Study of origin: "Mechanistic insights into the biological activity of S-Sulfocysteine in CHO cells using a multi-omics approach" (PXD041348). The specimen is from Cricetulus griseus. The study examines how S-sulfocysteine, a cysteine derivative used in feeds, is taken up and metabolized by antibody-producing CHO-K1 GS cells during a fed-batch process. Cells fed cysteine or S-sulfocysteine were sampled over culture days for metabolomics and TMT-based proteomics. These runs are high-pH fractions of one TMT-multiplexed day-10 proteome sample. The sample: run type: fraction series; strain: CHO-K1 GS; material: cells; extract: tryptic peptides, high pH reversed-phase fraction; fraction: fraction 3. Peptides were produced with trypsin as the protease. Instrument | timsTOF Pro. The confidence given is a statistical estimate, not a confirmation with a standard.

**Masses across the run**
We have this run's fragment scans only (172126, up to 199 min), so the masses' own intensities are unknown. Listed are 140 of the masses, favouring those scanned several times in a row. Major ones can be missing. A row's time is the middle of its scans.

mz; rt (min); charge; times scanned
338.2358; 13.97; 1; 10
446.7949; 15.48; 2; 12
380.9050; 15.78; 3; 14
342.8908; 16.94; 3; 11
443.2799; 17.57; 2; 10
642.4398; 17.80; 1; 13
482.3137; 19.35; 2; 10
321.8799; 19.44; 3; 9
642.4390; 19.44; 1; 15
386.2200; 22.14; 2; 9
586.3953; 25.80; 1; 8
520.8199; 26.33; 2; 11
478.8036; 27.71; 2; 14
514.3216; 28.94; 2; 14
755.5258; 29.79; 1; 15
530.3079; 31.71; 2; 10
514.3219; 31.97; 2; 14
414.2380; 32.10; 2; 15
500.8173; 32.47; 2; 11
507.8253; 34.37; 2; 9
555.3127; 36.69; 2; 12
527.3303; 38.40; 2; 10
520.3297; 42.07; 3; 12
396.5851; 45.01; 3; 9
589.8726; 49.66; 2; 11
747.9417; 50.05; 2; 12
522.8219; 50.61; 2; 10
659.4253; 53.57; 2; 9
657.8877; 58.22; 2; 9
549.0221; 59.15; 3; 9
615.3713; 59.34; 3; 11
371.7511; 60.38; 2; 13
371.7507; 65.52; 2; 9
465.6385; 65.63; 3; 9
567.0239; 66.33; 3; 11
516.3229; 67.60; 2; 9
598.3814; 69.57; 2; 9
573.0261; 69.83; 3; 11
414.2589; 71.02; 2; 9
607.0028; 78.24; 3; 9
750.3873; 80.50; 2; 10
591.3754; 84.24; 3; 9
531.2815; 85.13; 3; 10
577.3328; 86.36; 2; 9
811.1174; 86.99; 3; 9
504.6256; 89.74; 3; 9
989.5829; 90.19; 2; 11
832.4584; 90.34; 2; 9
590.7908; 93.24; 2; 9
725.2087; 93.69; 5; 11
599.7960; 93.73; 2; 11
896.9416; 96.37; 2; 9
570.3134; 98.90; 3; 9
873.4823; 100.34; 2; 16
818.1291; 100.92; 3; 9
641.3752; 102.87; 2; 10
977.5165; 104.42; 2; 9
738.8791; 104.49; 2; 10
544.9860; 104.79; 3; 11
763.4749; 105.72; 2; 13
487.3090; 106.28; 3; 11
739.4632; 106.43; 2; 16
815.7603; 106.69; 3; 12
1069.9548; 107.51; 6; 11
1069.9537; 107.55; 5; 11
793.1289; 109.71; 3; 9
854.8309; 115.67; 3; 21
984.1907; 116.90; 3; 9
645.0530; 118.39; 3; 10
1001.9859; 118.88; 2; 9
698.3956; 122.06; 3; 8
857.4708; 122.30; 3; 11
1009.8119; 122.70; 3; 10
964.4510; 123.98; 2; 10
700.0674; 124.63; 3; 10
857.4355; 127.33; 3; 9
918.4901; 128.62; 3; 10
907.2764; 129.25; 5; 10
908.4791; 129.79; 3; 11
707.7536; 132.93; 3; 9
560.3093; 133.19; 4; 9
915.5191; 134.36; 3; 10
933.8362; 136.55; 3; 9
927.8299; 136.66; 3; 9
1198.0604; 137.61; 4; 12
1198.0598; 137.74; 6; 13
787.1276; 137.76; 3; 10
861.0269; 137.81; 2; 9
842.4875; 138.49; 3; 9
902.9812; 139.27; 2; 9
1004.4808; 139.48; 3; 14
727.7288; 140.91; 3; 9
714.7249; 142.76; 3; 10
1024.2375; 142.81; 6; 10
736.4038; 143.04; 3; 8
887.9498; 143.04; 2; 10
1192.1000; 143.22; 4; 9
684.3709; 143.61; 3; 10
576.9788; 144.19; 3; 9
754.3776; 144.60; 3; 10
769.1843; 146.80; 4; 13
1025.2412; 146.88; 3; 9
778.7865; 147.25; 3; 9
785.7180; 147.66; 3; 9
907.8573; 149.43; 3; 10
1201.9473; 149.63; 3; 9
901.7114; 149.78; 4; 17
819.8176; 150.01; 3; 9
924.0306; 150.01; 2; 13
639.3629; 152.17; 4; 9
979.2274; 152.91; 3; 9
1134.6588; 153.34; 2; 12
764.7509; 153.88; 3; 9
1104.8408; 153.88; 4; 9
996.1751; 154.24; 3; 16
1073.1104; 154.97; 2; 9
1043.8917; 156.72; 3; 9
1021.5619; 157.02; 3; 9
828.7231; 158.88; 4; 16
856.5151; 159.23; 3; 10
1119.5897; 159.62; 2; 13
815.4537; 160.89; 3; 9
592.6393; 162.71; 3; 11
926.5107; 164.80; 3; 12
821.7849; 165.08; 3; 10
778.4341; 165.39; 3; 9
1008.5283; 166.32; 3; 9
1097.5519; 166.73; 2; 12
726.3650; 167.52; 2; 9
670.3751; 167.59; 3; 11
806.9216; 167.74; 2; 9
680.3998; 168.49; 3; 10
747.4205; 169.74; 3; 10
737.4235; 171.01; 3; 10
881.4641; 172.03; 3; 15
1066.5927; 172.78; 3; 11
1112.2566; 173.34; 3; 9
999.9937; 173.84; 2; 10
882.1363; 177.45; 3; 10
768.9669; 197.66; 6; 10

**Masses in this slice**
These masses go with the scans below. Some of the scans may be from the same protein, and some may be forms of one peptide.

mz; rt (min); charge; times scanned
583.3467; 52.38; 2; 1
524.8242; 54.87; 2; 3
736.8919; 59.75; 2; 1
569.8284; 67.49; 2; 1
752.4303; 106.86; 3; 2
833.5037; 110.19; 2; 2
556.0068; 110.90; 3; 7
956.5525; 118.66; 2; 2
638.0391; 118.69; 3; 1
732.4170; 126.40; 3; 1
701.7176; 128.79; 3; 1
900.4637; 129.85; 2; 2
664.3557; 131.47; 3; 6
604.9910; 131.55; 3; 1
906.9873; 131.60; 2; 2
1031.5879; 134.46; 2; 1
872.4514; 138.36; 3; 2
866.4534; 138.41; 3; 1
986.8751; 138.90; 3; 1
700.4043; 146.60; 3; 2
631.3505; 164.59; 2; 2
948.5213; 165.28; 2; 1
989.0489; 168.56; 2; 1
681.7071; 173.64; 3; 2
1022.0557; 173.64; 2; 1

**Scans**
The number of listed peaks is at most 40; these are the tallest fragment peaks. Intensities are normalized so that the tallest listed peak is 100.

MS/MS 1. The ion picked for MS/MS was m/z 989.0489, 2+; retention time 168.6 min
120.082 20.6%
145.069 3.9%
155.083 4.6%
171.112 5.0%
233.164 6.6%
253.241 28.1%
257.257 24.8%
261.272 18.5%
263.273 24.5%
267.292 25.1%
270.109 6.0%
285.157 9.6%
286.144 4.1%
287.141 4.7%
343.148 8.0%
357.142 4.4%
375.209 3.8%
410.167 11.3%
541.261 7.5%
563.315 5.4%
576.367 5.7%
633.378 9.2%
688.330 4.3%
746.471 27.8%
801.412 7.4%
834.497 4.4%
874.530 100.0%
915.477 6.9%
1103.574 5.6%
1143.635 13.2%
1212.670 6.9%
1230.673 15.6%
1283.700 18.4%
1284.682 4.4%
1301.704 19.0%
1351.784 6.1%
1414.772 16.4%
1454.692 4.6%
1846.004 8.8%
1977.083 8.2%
Leading candidate: (tmtpro)-GTIGLQPGDSALFINGL
Confidence: confident, 99%
Other possibilities: none in contention
Protein: UDP-glucose:glycoprotein glucosyltransferase 1 (Uggt1, A0A9J7EYJ7)
Peak labels: {"b6+": 874.530, "b5+": 746.471, "imm(F)": 120.082, "b11+": 1301.704, "b11-H2O+": 1283.700, "b12+": 1414.772, "b10+": 1230.673, "b9+": 1143.635, "y3-H2O+": 285.157, "b4+": 633.378, "b16+": 1846.004, "precursor+": 1977.083, "PGDSAL internal": 541.261, "b10-H2O+": 1212.670, "PGD internal": 270.109, "b3+": 576.367, "y11+": 1103.574, "y5+": 563.315, "y2-H2O+": 171.112, "PG internal": 155.083, "PGDS internal": 357.142, "b11-NH3+": 1284.682, "y3-NH3+": 286.144}

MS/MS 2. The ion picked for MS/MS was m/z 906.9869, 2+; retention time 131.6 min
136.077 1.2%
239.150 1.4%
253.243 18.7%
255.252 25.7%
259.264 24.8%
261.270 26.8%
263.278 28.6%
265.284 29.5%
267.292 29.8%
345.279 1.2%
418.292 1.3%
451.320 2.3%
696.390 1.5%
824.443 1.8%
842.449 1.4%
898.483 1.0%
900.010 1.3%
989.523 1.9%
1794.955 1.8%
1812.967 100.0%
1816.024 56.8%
Leading candidate: (tmtpro)-IDYQFFEDK(tmtpro)
Confidence: probable, 90%
Other possibilities: none in contention
Protein: UDP-glucose:glycoprotein glucosyltransferase 1 (Uggt1, A0A9J7EYJ7)
Peak labels: {"precursor+": 1812.967, "y1+": 451.320, "y5+": 989.523, "b4+": 824.443, "b3+": 696.390, "y4+": 842.449, "b1+": 418.292, "imm(Y)": 136.077, "precursor-NH3++": 898.483}

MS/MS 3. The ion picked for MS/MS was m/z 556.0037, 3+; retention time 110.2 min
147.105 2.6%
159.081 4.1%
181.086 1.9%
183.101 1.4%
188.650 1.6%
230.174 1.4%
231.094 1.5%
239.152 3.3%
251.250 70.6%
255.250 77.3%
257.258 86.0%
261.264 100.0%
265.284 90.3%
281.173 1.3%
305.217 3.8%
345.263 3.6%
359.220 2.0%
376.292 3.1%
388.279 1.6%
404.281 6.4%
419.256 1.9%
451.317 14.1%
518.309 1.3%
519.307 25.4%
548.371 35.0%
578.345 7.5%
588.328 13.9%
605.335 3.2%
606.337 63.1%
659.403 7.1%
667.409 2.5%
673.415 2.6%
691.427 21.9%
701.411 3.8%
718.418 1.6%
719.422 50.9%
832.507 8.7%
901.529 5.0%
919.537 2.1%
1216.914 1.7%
Leading candidate: (tmtpro)-VDSLLSAQPK(tmtpro)
Confidence: confident, 99%
Other possibilities: none in contention
Protein: UDP-glucose:glycoprotein glucosyltransferase 1 (Uggt1, A0A9J7EYJ7)
Peak labels: {"b3+": 606.337, "b4+": 719.422, "y2+": 548.371, "b2+": 519.307, "a4+": 691.427, "y1+": 451.317, "b3-H2O+": 588.328, "b5+": 832.507, "a3+": 578.345, "y3-NH3+": 659.403, "b1+": 404.281, "b6-H2O+": 901.529, "b4-H2O+": 701.411, "b6+": 919.537}

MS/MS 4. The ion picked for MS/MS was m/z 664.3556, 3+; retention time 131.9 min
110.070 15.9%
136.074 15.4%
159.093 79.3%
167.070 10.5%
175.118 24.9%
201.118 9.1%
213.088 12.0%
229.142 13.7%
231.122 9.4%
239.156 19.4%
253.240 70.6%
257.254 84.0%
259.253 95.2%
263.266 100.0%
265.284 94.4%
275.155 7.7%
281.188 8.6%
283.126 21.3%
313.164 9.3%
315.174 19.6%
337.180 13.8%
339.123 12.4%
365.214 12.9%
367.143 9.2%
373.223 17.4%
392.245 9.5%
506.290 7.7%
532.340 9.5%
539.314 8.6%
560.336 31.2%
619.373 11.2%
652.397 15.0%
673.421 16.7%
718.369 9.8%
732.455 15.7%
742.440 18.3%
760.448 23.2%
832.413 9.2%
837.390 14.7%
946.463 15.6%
Leading candidate: (tmtpro)-SPAISWVNNLEVDSR
Confidence: confident, 99%
Other possibilities: none in contention
Protein: UDP-glucose:glycoprotein glucosyltransferase 1 (Uggt1, A0A9J7EYJ7)
Peak labels: {"imm(W)": 159.093, "b3+": 560.336, "y1+": 175.118, "b5+": 760.448, "b5-H2O+": 742.440, "b4+": 673.421, "a5+": 732.455, "y8+": 946.463, "y6+": 718.369, "b1+": 392.245, "a3+": 532.340, "y7+": 832.413}

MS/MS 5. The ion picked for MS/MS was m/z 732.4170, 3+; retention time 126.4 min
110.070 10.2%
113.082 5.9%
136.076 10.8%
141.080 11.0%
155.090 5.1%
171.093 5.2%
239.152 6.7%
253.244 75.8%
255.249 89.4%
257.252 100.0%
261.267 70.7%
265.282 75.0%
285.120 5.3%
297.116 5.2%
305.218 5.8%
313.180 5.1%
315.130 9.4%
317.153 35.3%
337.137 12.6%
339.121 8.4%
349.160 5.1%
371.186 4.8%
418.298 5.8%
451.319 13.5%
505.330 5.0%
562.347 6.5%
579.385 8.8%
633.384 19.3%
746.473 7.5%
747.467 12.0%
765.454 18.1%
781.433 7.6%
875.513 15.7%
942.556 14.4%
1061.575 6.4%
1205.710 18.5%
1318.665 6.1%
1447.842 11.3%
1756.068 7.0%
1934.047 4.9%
Leading candidate: (tmtpro)-LSQLEGEQQLWQK(tmtpro)
Confidence: probable, 90%
Other possibilities: none in contention
Protein: Centromere protein F isoform X1 (Cenpf, A0A061I552)
Peak labels: {"b3+": 633.384, "y3+": 765.454, "b5+": 875.513, "y1+": 451.319, "y2+": 579.385, "b4+": 746.473, "y2-NH3+": 562.347, "b7+": 1061.575, "b1+": 418.298, "b2+": 505.330}

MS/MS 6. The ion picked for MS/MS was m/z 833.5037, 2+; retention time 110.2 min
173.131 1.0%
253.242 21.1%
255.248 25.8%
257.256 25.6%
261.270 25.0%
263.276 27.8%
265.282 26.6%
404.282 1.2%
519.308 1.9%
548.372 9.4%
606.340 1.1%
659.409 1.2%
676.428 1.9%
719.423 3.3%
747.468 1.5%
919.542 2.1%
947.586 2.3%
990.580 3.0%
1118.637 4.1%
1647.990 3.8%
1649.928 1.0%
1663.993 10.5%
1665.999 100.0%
Same neutral mass as scan 3, at another charge and at about the same time. Recurring here: that scan's b1+, b2+, b3+, b4+, b6+ and y2+.
Leading candidate: (tmtpro)-VDSLLSAQPK(tmtpro)
Confidence: probable, 90%
Other possibilities: none in contention
Protein: UDP-glucose:glycoprotein glucosyltransferase 1 (Uggt1, A0A9J7EYJ7)
Peak labels: {"precursor+": 1665.999, "y2+": 548.372, "b8+": 1118.637, "b4+": 719.423, "b7+": 990.580, "y6+": 947.586, "b6+": 919.542, "b2+": 519.308, "y3+": 676.428, "y4+": 747.468, "b1+": 404.282, "y3-NH3+": 659.409, "b3+": 606.340}

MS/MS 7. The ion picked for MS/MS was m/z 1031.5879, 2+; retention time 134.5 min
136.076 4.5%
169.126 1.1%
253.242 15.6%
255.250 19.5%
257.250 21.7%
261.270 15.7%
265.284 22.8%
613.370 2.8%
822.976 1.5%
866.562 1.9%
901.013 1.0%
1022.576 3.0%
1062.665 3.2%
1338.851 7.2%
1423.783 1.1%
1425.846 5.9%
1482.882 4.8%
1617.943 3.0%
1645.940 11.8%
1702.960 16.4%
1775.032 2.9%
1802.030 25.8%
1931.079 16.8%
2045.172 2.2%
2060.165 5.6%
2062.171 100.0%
Leading candidate: (tmtpro)-K(tmtpro)EPVYLSGYGVEL
Confidence: confident, 99%
Other possibilities: none in contention
Protein: UDP-glucose:glycoprotein glucosyltransferase 1 (Uggt1, A0A9J7EYJ7)
Peak labels: {"precursor+": 2062.171, "b11+": 1802.030, "b12+": 1931.079, "b10+": 1702.960, "b9+": 1645.940, "b6+": 1338.851, "b7+": 1425.846, "b8+": 1482.882, "imm(Y)": 136.076, "b4+": 1062.665, "precursor-H2O++": 1022.576, "a9+": 1617.943, "b2+": 866.562}

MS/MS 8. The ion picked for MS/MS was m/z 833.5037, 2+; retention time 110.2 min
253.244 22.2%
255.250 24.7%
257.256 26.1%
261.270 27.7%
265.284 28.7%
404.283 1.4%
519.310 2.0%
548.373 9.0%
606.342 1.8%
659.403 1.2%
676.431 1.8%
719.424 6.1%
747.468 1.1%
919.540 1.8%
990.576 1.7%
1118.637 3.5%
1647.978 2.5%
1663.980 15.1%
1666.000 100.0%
The same precursor as scan 6 and at about the same time. Recurring here: that scan's b3+, b4+, b6+, b7+, b8+, y2+, y3+ and y4+.
Leading candidate: (tmtpro)-VDSLLSAQPK(tmtpro)
Confidence: probable, 90%
Other possibilities: none in contention
Protein: UDP-glucose:glycoprotein glucosyltransferase 1 (Uggt1, A0A9J7EYJ7)
Peak labels: {"precursor+": 1666.000, "y2+": 548.373, "b4+": 719.424, "b8+": 1118.637, "b2+": 519.310, "b6+": 919.540, "y3+": 676.431, "b3+": 606.342, "b7+": 990.576, "b1+": 404.283, "y3-NH3+": 659.403, "y4+": 747.468}

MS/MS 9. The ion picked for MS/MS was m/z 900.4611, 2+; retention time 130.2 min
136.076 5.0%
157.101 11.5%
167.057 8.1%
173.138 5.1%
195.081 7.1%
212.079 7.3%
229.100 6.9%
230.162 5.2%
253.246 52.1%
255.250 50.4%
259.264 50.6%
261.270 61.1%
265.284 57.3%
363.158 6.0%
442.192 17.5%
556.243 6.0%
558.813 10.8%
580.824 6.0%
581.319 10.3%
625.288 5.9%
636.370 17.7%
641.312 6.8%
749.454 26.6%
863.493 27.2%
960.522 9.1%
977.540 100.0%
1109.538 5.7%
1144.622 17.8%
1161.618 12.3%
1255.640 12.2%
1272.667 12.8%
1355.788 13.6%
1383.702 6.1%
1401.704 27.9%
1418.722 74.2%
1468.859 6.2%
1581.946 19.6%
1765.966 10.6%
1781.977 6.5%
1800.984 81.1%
Leading candidate: (tmtpro)-ISMINNPSQEISY
Confidence: confident, 99%
Other possibilities: none in contention
Protein: UDP-glucose:glycoprotein glucosyltransferase 1 (Uggt1, A0A9J7EYJ7)
Peak labels: {"b6+": 977.540, "b10+": 1418.722, "b10-NH3+": 1401.704, "b5+": 863.493, "b4+": 749.454, "b3+": 636.370, "PSQE internal": 442.192, "b8+": 1161.618, "imm(Y)": 136.076}

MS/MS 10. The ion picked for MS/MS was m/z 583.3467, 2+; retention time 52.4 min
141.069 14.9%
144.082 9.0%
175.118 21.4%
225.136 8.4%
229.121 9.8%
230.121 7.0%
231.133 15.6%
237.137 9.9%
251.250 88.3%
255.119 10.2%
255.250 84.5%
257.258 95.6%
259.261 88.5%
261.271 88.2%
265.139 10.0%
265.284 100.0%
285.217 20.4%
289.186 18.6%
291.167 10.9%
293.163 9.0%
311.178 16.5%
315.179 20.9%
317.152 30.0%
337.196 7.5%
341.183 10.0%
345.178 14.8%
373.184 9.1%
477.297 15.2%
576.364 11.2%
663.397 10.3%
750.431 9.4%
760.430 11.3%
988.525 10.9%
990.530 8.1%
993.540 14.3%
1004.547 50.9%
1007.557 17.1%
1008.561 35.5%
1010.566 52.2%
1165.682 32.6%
Leading candidate: (tmtpro)-TAVSSQLR
Confidence: probable, 90%
Other possibilities: none in contention
Protein: UDP-glucose:glycoprotein glucosyltransferase 1 (Uggt1, A0A9J7EYJ7)
Peak labels: {"precursor+": 1165.682, "y1+": 175.118, "b2+": 477.297, "y7+": 760.430, "b3+": 576.364, "b4+": 663.397, "b5+": 750.431}

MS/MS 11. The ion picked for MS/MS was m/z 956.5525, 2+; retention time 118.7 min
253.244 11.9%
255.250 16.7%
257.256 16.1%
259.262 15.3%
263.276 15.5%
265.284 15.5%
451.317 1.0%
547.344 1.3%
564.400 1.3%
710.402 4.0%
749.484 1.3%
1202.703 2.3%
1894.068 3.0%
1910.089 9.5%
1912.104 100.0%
Leading candidate: (tmtpro)-ELYPNLEGQLK(tmtpro)
Confidence: probable, 90%
Other possibilities: none in contention
Protein: UDP-glucose:glycoprotein glucosyltransferase 1 (Uggt1, A0A9J7EYJ7)
Peak labels: {"precursor+": 1912.104, "b3+": 710.402, "y8+": 1202.703, "y4+": 749.484, "b2+": 547.344, "y2+": 564.400, "y1+": 451.317}

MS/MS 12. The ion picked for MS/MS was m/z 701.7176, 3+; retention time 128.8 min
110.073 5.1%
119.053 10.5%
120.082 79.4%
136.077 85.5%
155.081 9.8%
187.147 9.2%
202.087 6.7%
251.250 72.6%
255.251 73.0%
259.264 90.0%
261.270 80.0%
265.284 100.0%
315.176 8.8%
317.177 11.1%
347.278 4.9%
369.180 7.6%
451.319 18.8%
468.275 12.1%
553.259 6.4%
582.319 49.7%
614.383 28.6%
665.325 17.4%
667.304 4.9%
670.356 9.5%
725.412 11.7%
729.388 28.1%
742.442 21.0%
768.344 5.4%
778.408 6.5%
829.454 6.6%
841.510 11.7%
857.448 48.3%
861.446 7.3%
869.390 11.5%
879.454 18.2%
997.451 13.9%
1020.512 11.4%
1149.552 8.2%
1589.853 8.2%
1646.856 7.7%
Leading candidate: (tmtpro)-YNFQYELVQYK(tmtpro)
Confidence: confident, 99%
Other possibilities: none in contention
Protein: UDP-glucose:glycoprotein glucosyltransferase 1 (Uggt1, A0A9J7EYJ7)
Peak labels: {"imm(Y)": 136.077, "imm(F)": 120.082, "b2+": 582.319, "b4+": 857.448, "y2+": 614.383, "b3+": 729.388, "y3+": 742.442, "y1+": 451.319, "b1+": 468.275, "y4+": 841.510, "y3-NH3+": 725.412, "b5+": 1020.512, "b6+": 1149.552, "a4+": 829.454}
Looks chimeric with: (tmtpro)-MNDLTIIQTTQGFC(cam)R [z=3] - b3+ 665.325, y6+ 768.344, b4+ 778.408, y7+ 869.390, b5+ 879.454, y8+ 997.451

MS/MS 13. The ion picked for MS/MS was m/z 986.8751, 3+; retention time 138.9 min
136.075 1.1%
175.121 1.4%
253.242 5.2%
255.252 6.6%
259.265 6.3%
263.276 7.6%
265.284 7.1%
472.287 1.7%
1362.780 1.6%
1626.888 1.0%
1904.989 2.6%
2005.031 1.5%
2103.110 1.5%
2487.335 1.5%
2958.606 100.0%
Leading candidate: (tmtpro)-LK(tmtpro)PNEGDTYYDVVAVVDPVTR
Confidence: probable, 90%
Other possibilities: none in contention
Protein: UDP-glucose:glycoprotein glucosyltransferase 1 (Uggt1, A0A9J7EYJ7)
Peak labels: {"precursor+": 2958.606, "b11+": 1904.989, "y4+": 472.287, "b7+": 1362.780, "b13+": 2103.110, "b17+": 2487.335, "y1+": 175.121, "imm(Y)": 136.075, "b9+": 1626.888}

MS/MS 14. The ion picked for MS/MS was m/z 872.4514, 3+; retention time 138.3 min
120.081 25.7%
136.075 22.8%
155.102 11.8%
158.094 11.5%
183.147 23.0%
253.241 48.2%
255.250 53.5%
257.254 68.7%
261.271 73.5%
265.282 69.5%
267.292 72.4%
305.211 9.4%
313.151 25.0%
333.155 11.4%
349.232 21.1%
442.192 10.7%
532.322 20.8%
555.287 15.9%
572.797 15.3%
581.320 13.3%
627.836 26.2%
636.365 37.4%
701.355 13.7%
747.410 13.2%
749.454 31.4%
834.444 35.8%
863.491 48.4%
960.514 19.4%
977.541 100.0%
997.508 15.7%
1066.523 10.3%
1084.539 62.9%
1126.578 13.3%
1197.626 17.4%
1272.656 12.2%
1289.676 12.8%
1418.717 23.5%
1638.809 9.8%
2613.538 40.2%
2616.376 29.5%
Against scan 9, the neutral mass is about 815.42 Da heavier. Shared peaks include that scan's b3+, b4+, b5+, b6+ and b10+.
Leading candidate: (tmtpro)-ISMINNPSQEISYSNTPIFR
Confidence: confident, 99%
Other possibilities: none in contention
Protein: UDP-glucose:glycoprotein glucosyltransferase 1 (Uggt1, A0A9J7EYJ7)
Peak labels: {"b6+": 977.541, "y9+": 1084.539, "b5+": 863.491, "b3+": 636.365, "y7+": 834.444, "b4+": 749.454, "imm(F)": 120.081, "PSQ internal": 313.151, "b10+": 1418.717, "imm(Y)": 136.075, "y4+": 532.322, "b6-NH3+": 960.514, "y10+": 1197.626, "y8+": 997.508, "y6+": 747.410, "b9+": 1289.676, "b9-NH3+": 1272.656, "y1-NH3+": 158.094, "PSQE internal": 442.192, "y9-H2O+": 1066.523, "y14+": 1638.809, "tag ion": 305.211}

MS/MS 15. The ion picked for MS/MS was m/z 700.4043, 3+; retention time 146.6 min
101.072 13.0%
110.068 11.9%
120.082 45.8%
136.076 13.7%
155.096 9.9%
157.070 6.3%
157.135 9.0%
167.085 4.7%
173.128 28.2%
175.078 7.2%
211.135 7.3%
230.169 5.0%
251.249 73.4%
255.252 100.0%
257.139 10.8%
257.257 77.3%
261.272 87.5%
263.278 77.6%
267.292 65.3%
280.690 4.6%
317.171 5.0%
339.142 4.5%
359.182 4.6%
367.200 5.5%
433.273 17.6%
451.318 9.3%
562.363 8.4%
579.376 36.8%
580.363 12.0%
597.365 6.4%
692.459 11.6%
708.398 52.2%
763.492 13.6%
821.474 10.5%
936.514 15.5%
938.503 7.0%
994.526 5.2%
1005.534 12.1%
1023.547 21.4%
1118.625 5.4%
Leading candidate: (tmtpro)-QFQLDSLEAALQK(tmtpro)
Confidence: confident, 99%
Other possibilities: none in contention
Protein: Centromere protein F isoform X1 (Cenpf, A0A061I552)
Peak labels: {"b3+": 708.398, "imm(F)": 120.082, "y2+": 579.376, "b6+": 1023.547, "b1+": 433.273, "b5+": 936.514, "y4+": 763.492, "imm(Q)": 101.072, "b6-H2O+": 1005.534, "y3+": 692.459, "b4+": 821.474, "y1+": 451.318, "y2-NH3+": 562.363, "b7-H2O+": 1118.625}

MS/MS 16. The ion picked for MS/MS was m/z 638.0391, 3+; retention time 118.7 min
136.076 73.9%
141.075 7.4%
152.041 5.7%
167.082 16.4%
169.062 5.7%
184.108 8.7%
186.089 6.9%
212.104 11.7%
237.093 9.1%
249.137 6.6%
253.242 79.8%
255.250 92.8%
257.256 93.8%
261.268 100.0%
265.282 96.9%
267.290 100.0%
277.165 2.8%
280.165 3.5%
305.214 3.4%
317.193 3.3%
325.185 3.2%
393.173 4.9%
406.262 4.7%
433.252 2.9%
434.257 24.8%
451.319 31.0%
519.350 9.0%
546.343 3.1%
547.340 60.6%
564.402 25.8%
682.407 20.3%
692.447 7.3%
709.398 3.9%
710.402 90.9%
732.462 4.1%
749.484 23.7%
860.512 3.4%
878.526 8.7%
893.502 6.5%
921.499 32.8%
The same neutral mass as scan 11, at another charge and at about the same time. Shared peaks include that scan's b2+, b3+, y1+, y2+ and y4+.
Leading candidate: (tmtpro)-ELYPNLEGQLK(tmtpro)
Confidence: confident, 99%
Other possibilities: none in contention
Protein: UDP-glucose:glycoprotein glucosyltransferase 1 (Uggt1, A0A9J7EYJ7)
Peak labels: {"b3+": 710.402, "imm(Y)": 136.076, "b2+": 547.340, "b5+": 921.499, "y1+": 451.319, "y2+": 564.402, "b1+": 434.257, "y4+": 749.484, "a3+": 682.407, "a2+": 519.350, "y5+": 878.526, "a5+": 893.502, "a1+": 406.262, "y4-NH3+": 732.462, "tag ion": 305.214, "y5-H2O+": 860.512, "PNL internal": 325.185}

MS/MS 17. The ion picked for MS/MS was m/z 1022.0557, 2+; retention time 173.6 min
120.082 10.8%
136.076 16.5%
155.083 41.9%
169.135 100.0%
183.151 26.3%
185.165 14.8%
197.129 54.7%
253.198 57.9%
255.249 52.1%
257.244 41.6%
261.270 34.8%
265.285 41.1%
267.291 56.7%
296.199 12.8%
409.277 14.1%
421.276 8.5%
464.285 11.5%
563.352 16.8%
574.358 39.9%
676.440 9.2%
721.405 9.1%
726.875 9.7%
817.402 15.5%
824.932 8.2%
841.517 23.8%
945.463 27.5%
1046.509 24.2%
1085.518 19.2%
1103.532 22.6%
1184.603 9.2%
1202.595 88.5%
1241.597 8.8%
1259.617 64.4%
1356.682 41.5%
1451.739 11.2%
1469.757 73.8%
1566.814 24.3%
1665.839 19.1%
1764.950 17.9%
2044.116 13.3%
Leading candidate: (tmtpro)-GYYEQTGVGPLPVVLF
Confidence: confident, 99%
Other possibilities: none in contention
Protein: UDP-glucose:glycoprotein glucosyltransferase 1 (Uggt1, A0A9J7EYJ7)
Peak labels: {"PV-CO internal": 169.135, "b8+": 1202.595, "b11+": 1469.757, "b9+": 1259.617, "PV internal": 197.129, "GP internal": 155.083, "b10+": 1356.682, "y5+": 574.358, "b5+": 945.463, "b12+": 1566.814, "b6+": 1046.509, "y8+": 841.517, "b7+": 1103.532, "b7-H2O+": 1085.518, "b14+": 1764.950, "imm(Y)": 136.076, "b4+": 817.402, "LPVV internal": 409.277, "PVV internal": 296.199, "b11-H2O+": 1451.739, "imm(F)": 120.082, "b8-H2O+": 1184.603, "b9-H2O+": 1241.597}

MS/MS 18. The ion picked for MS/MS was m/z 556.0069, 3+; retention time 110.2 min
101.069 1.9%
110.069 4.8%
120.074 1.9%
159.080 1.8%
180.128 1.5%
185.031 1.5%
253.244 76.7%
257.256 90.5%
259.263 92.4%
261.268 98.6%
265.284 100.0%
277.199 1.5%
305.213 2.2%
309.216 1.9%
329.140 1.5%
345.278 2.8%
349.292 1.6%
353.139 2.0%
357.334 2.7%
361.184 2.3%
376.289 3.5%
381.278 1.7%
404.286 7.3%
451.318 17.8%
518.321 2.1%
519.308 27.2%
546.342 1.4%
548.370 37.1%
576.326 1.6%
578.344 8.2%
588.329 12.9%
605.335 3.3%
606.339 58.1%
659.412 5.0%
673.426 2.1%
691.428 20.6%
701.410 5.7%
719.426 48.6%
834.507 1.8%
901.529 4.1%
Same neutral mass as scan 6, at another charge and at about the same time. Recurring here: scan 6's b1+, b2+, b3+, b4+ and y2+.
Leading candidate: (tmtpro)-VDSLLSAQPK(tmtpro)
Confidence: confident, 99%
Other possibilities: none in contention
Protein: UDP-glucose:glycoprotein glucosyltransferase 1 (Uggt1, A0A9J7EYJ7)
Peak labels: {"b3+": 606.339, "b4+": 719.426, "y2+": 548.370, "b2+": 519.308, "a4+": 691.428, "y1+": 451.318, "b3-H2O+": 588.329, "a3+": 578.344, "b1+": 404.286, "b4-H2O+": 701.410, "b6-H2O+": 901.529, "a1+": 376.289, "tag ion": 305.213, "imm(Q)": 101.069}

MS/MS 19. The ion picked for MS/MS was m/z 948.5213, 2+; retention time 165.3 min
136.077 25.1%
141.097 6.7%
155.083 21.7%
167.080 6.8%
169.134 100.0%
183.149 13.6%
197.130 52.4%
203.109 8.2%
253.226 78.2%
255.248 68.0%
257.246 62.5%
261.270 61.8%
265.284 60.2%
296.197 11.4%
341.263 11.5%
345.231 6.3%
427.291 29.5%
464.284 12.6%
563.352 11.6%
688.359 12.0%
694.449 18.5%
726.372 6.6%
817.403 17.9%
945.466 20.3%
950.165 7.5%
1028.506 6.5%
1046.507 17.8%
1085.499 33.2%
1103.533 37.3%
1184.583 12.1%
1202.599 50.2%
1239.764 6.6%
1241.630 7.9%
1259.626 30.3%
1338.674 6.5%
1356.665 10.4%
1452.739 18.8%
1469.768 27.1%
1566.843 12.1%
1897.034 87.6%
Compared with scan 17, this peptide measures about 147.07 Da lighter. Recurring here: scan 17's b5+, b6+, b7+, b8+, b9+, b10+, b11+ and b12+. Moved by the same mass: scan 17's y5+ to 427.291 (y4+ here), y8+ to 694.449 (y7+ here).
Leading candidate: (tmtpro)-GYYEQTGVGPLPVVL
Confidence: confident, 99%
Other possibilities: none in contention
Protein: UDP-glucose:glycoprotein glucosyltransferase 1 (Uggt1, A0A9J7EYJ7)
Peak labels: {"b8+": 1202.599, "b7+": 1103.533, "b9+": 1259.626, "y4+": 427.291, "b11+": 1469.768, "imm(Y)": 136.077, "b5+": 945.466, "b11-NH3+": 1452.739, "y7+": 694.449, "b4+": 817.403, "b6+": 1046.507, "b8-H2O+": 1184.583, "b12+": 1566.843, "b3+": 688.359, "PVV internal": 296.197, "b10+": 1356.665, "b9-H2O+": 1241.630, "b6-H2O+": 1028.506, "b10-H2O+": 1338.674}

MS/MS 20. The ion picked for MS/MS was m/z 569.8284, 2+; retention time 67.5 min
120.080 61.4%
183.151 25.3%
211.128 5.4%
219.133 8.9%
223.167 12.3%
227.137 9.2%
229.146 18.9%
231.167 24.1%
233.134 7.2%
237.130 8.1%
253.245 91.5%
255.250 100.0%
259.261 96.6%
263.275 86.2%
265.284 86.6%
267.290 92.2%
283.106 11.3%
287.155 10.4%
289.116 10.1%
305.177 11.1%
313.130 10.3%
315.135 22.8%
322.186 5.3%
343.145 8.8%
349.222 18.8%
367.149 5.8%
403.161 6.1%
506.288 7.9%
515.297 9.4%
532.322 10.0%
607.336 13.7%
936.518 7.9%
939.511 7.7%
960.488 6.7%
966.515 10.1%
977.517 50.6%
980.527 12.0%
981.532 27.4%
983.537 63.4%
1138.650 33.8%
Leading candidate: (tmtpro)-SNTPIFR
Confidence: unlikely, 35%
Other possibilities: none in contention
Protein: UDP-glucose:glycoprotein glucosyltransferase 1 (Uggt1, A0A9J7EYJ7), if the peptide is right
Peak labels: {"imm(F)": 120.080, "precursor+": 1138.650, "b3+": 607.336, "y4+": 532.322, "y4-NH3+": 515.297, "b2+": 506.288, "y2+": 322.186}

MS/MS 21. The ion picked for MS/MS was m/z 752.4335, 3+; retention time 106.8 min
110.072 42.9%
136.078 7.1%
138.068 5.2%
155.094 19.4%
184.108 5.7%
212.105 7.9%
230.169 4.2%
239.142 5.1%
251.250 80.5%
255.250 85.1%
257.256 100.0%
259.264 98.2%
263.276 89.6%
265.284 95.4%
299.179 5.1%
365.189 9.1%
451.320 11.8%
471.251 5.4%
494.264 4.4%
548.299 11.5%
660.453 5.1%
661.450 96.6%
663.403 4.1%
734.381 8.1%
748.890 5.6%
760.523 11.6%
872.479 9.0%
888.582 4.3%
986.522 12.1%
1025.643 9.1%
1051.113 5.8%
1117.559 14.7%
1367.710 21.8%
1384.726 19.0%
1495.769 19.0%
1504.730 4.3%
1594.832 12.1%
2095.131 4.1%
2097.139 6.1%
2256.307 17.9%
Leading candidate: (tmtpro)-QDLPNNMIHQVPIK(tmtpro)
Confidence: confident, 99%
Other possibilities: none in contention
Protein: UDP-glucose:glycoprotein glucosyltransferase 1 (Uggt1, A0A9J7EYJ7)
Peak labels: {"y3+": 661.450, "imm(H)": 110.072, "b9+": 1367.710, "b10+": 1495.769, "b7+": 1117.559, "b11+": 1594.832, "b6+": 986.522, "y1+": 451.320, "y4+": 760.523, "b2+": 548.299, "y6+": 1025.643, "b5+": 872.479, "y5+": 888.582}

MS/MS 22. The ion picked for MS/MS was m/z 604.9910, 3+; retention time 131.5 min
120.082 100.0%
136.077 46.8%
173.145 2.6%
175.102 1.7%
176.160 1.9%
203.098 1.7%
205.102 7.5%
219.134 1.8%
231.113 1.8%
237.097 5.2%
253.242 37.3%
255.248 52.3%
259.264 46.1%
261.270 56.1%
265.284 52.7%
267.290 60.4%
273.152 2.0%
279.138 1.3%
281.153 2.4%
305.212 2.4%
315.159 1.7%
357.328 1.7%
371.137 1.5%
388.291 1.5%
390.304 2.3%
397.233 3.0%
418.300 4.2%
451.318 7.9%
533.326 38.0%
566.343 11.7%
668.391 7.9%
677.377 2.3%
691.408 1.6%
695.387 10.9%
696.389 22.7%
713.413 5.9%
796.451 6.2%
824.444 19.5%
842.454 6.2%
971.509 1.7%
The same neutral mass as scan 2, at another charge and at about the same time. Shared peaks include scan 2's b1+, b3+, b4+, y1+ and y4+.
Leading candidate: (tmtpro)-IDYQFFEDK(tmtpro)
Confidence: confident, 99%
Other possibilities: none in contention
Protein: UDP-glucose:glycoprotein glucosyltransferase 1 (Uggt1, A0A9J7EYJ7)
Peak labels: {"imm(F)": 120.082, "imm(Y)": 136.077, "b2+": 533.326, "b3+": 696.389, "b4+": 824.444, "y2+": 566.343, "y3+": 695.387, "y1+": 451.318, "a3+": 668.391, "y4+": 842.454, "a4+": 796.451, "b1+": 418.300, "tag ion": 305.212, "a1+": 390.304, "y3-H2O+": 677.377, "b5+": 971.509}

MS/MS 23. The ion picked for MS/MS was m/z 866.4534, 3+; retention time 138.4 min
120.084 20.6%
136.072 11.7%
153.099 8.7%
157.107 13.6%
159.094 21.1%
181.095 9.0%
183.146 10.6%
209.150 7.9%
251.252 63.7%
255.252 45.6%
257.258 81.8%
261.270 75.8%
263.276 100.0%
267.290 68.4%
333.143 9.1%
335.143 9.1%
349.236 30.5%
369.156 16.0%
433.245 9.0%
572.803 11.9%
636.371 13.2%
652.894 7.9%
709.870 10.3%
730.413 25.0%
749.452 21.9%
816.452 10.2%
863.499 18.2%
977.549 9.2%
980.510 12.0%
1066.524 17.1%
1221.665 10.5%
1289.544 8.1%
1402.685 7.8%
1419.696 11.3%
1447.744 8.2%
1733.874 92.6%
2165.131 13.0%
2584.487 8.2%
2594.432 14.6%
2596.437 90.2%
Leading candidate: (tmtpro)-ISMINNPSQEISYSNT(-h2o)PIFR
Confidence: unlikely, 15%
Other possibilities: (tmtpro)-ISMINNPSQEISYS(-h2o)NTPIFR - unlikely, 10%; (tmtpro)-ISMINNPSQEIS(-h2o)YSNTPIFR - unlikely, 10%
These differ only in where the modification sits.
Protein: UDP-glucose:glycoprotein glucosyltransferase 1 (Uggt1, A0A9J7EYJ7), if the peptide is right
Peak labels (best match): {"b4+": 749.452, "b5+": 863.499, "y9+": 1066.524, "y1-H2O+": 157.107, "b3+": 636.371, "y12-NH3+": 1419.696, "y12-H2O++": 709.870, "y7+": 816.452, "b6+": 977.549}

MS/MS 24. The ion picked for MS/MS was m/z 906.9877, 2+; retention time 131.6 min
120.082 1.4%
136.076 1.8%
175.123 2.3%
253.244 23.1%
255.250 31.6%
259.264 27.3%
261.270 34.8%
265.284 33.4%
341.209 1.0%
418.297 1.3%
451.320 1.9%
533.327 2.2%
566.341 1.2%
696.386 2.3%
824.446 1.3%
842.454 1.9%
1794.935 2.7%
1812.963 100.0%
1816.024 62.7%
Same precursor as scan 2 and at about the same time. The peaks in common include that scan's b1+, b3+, b4+, y1+ and y4+.
Leading candidate: (tmtpro)-IDYQFFEDK(tmtpro)
Confidence: probable, 90%
Other possibilities: none in contention
Protein: UDP-glucose:glycoprotein glucosyltransferase 1 (Uggt1, A0A9J7EYJ7)
Peak labels: {"precursor+": 1812.963, "b3+": 696.386, "b2+": 533.327, "y4+": 842.454, "y1+": 451.320, "imm(Y)": 136.076, "imm(F)": 120.082, "b1+": 418.297, "b4+": 824.446, "y2+": 566.341}

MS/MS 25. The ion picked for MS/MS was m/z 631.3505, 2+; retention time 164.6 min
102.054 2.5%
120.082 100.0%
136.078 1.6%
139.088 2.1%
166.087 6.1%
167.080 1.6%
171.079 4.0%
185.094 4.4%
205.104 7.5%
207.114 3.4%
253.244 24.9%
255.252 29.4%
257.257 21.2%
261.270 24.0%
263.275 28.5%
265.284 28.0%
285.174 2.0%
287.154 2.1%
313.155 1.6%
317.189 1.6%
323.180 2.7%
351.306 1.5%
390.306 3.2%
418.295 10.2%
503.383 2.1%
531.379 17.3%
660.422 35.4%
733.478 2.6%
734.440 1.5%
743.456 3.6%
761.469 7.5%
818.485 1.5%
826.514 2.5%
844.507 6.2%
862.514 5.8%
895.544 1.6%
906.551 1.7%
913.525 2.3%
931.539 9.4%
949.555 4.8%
Leading candidate: (tmtpro)-ILETTSFF
Confidence: confident, 99%
Other possibilities: none in contention
Protein: UDP-glucose:glycoprotein glucosyltransferase 1 (Uggt1, A0A9J7EYJ7)
Peak labels: {"imm(F)": 120.082, "b3+": 660.422, "b2+": 531.379, "b1+": 418.295, "b6-H2O+": 931.539, "b4+": 761.469, "b5-H2O+": 844.507, "y1+": 166.087, "b5+": 862.514, "b6+": 949.555, "b4-H2O+": 743.456, "a1+": 390.306, "a4+": 733.478, "imm(E)": 102.054, "a2+": 503.383, "y2+": 313.155}

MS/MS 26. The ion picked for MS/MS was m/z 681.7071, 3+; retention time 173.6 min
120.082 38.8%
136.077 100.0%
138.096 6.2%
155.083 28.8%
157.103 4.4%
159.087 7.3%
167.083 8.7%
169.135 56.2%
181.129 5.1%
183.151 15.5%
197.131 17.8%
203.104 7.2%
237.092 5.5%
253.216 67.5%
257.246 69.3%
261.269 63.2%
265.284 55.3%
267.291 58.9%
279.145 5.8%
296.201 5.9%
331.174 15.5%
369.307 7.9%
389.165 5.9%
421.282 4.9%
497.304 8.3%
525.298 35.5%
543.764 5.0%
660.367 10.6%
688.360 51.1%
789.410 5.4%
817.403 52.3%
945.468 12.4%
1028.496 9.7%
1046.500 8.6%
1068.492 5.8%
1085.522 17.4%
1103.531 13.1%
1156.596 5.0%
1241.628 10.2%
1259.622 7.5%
Same neutral mass as scan 17, in a different charge state and at about the same time. Shared peaks include scan 17's b4+, b5+, b6+, b7+ and b9+.
Leading candidate: (tmtpro)-GYYEQTGVGPLPVVLF
Confidence: probable, 90%
Other possibilities: none in contention
Protein: UDP-glucose:glycoprotein glucosyltransferase 1 (Uggt1, A0A9J7EYJ7)
Peak labels: {"imm(Y)": 136.077, "b4+": 817.403, "b3+": 688.360, "imm(F)": 120.082, "b2+": 525.298, "GP internal": 155.083, "b7-H2O+": 1085.522, "b7+": 1103.531, "b5+": 945.468, "a3+": 660.367, "b6-H2O+": 1028.496, "b6+": 1046.500, "a2+": 497.304, "b9+": 1259.622, "a4+": 789.410}

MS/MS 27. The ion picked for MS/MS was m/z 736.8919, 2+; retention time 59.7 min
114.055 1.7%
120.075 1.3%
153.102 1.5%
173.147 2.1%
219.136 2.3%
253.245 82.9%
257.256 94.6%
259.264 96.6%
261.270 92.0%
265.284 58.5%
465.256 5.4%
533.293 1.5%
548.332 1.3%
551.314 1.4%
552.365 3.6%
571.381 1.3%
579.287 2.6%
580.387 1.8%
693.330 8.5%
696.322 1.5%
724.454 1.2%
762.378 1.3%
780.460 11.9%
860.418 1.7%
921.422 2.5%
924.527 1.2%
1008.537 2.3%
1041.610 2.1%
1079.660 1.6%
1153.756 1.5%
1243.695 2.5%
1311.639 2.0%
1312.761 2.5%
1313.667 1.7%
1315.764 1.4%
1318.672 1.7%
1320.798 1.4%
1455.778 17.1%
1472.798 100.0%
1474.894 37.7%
Leading candidate: (tmtpro)-C(cam)NNPMTK(tmtpro)
Confidence: possible, 55%
Other possibilities: none in contention
Protein: UDP-glucose:glycoprotein glucosyltransferase 1 (Uggt1, A0A9J7EYJ7), if the peptide is right
Peak labels: {"y4+": 780.460, "b3+": 693.330, "y2+": 552.365, "b2+": 579.287, "b5+": 921.422, "y6+": 1008.537}

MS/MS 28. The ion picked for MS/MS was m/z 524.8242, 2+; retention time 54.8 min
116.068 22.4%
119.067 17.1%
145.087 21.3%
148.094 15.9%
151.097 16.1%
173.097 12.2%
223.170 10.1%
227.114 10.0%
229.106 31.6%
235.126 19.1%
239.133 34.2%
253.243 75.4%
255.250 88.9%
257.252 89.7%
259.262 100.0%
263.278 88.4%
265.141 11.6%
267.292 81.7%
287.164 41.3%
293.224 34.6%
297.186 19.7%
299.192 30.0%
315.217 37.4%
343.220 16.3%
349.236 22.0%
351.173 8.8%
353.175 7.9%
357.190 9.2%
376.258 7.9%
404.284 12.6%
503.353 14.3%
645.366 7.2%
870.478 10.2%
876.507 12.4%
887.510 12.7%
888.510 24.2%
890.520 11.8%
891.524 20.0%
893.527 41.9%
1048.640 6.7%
Leading candidate: (tmtpro)-VVISNGR
Confidence: probable, 90%
Other possibilities: none in contention
Protein: UDP-glucose:glycoprotein glucosyltransferase 1 (Uggt1, A0A9J7EYJ7)
Peak labels: {"b2+": 503.353, "b1+": 404.284, "y5-NH3++": 265.141, "y6+": 645.366, "precursor+": 1048.640}

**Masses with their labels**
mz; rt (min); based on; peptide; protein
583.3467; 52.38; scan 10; (tmtpro)-TAVSSQLR; Uggt1
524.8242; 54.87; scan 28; (tmtpro)-VVISNGR; Uggt1
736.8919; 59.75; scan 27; (tmtpro)-C(cam)NNPMTK(tmtpro) (uncertain); Uggt1, if the peptide is right
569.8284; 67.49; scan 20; (tmtpro)-SNTPIFR (only a guess); Uggt1, if the peptide is right
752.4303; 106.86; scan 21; (tmtpro)-QDLPNNMIHQVPIK(tmtpro); Uggt1
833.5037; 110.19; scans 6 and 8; (tmtpro)-VDSLLSAQPK(tmtpro); Uggt1
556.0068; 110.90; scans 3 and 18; (tmtpro)-VDSLLSAQPK(tmtpro); Uggt1
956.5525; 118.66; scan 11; (tmtpro)-ELYPNLEGQLK(tmtpro); Uggt1
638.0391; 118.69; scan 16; (tmtpro)-ELYPNLEGQLK(tmtpro); Uggt1
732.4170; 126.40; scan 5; (tmtpro)-LSQLEGEQQLWQK(tmtpro); Cenpf
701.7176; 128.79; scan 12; (tmtpro)-YNFQYELVQYK(tmtpro); Uggt1
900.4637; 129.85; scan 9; (tmtpro)-ISMINNPSQEISY; Uggt1
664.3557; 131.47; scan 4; (tmtpro)-SPAISWVNNLEVDSR; Uggt1
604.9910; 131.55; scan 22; (tmtpro)-IDYQFFEDK(tmtpro); Uggt1
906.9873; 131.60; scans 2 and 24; (tmtpro)-IDYQFFEDK(tmtpro); Uggt1
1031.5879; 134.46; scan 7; (tmtpro)-K(tmtpro)EPVYLSGYGVEL; Uggt1
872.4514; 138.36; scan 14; (tmtpro)-ISMINNPSQEISYSNTPIFR; Uggt1
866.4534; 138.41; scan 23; (tmtpro)-ISMINNPSQEISYSNT(-h2o)PIFR (only a guess); Uggt1, if the peptide is right
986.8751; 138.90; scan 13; (tmtpro)-LK(tmtpro)PNEGDTYYDVVAVVDPVTR; Uggt1
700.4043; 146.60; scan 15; (tmtpro)-QFQLDSLEAALQK(tmtpro); Cenpf
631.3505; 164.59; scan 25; (tmtpro)-ILETTSFF; Uggt1
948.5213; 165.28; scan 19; (tmtpro)-GYYEQTGVGPLPVVL; Uggt1
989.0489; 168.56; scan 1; (tmtpro)-GTIGLQPGDSALFINGL; Uggt1
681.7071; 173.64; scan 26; (tmtpro)-GYYEQTGVGPLPVVLF; Uggt1
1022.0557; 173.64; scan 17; (tmtpro)-GYYEQTGVGPLPVVLF; Uggt1

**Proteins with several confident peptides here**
- Scans 1, 2, 3, 4, 6, 7, 8, 9, 10, 11, 12, 13, 14, 16, 17, 18, 19, 21, 22, 24, 25, 26 and 28: 16 peptides of UDP-glucose:glycoprotein glucosyltransferase 1 (Uggt1, A0A9J7EYJ7). These scans cover residues 246-258, 302-312, 373-380, 392-408, 465-479, 631-646, 669-676, 803-822, 902-908, 960-969, 974-982, 988-1008, 1320-1330 and 1463-1476 of its 1555 residues. Scans 20, 23 and 27 may belong here too.
- Scans 5 and 15: 2 peptides of Centromere protein F isoform X1 (Cenpf, A0A061I552). These scans cover residues 38-50 and 2523-2535 of its 2981 residues.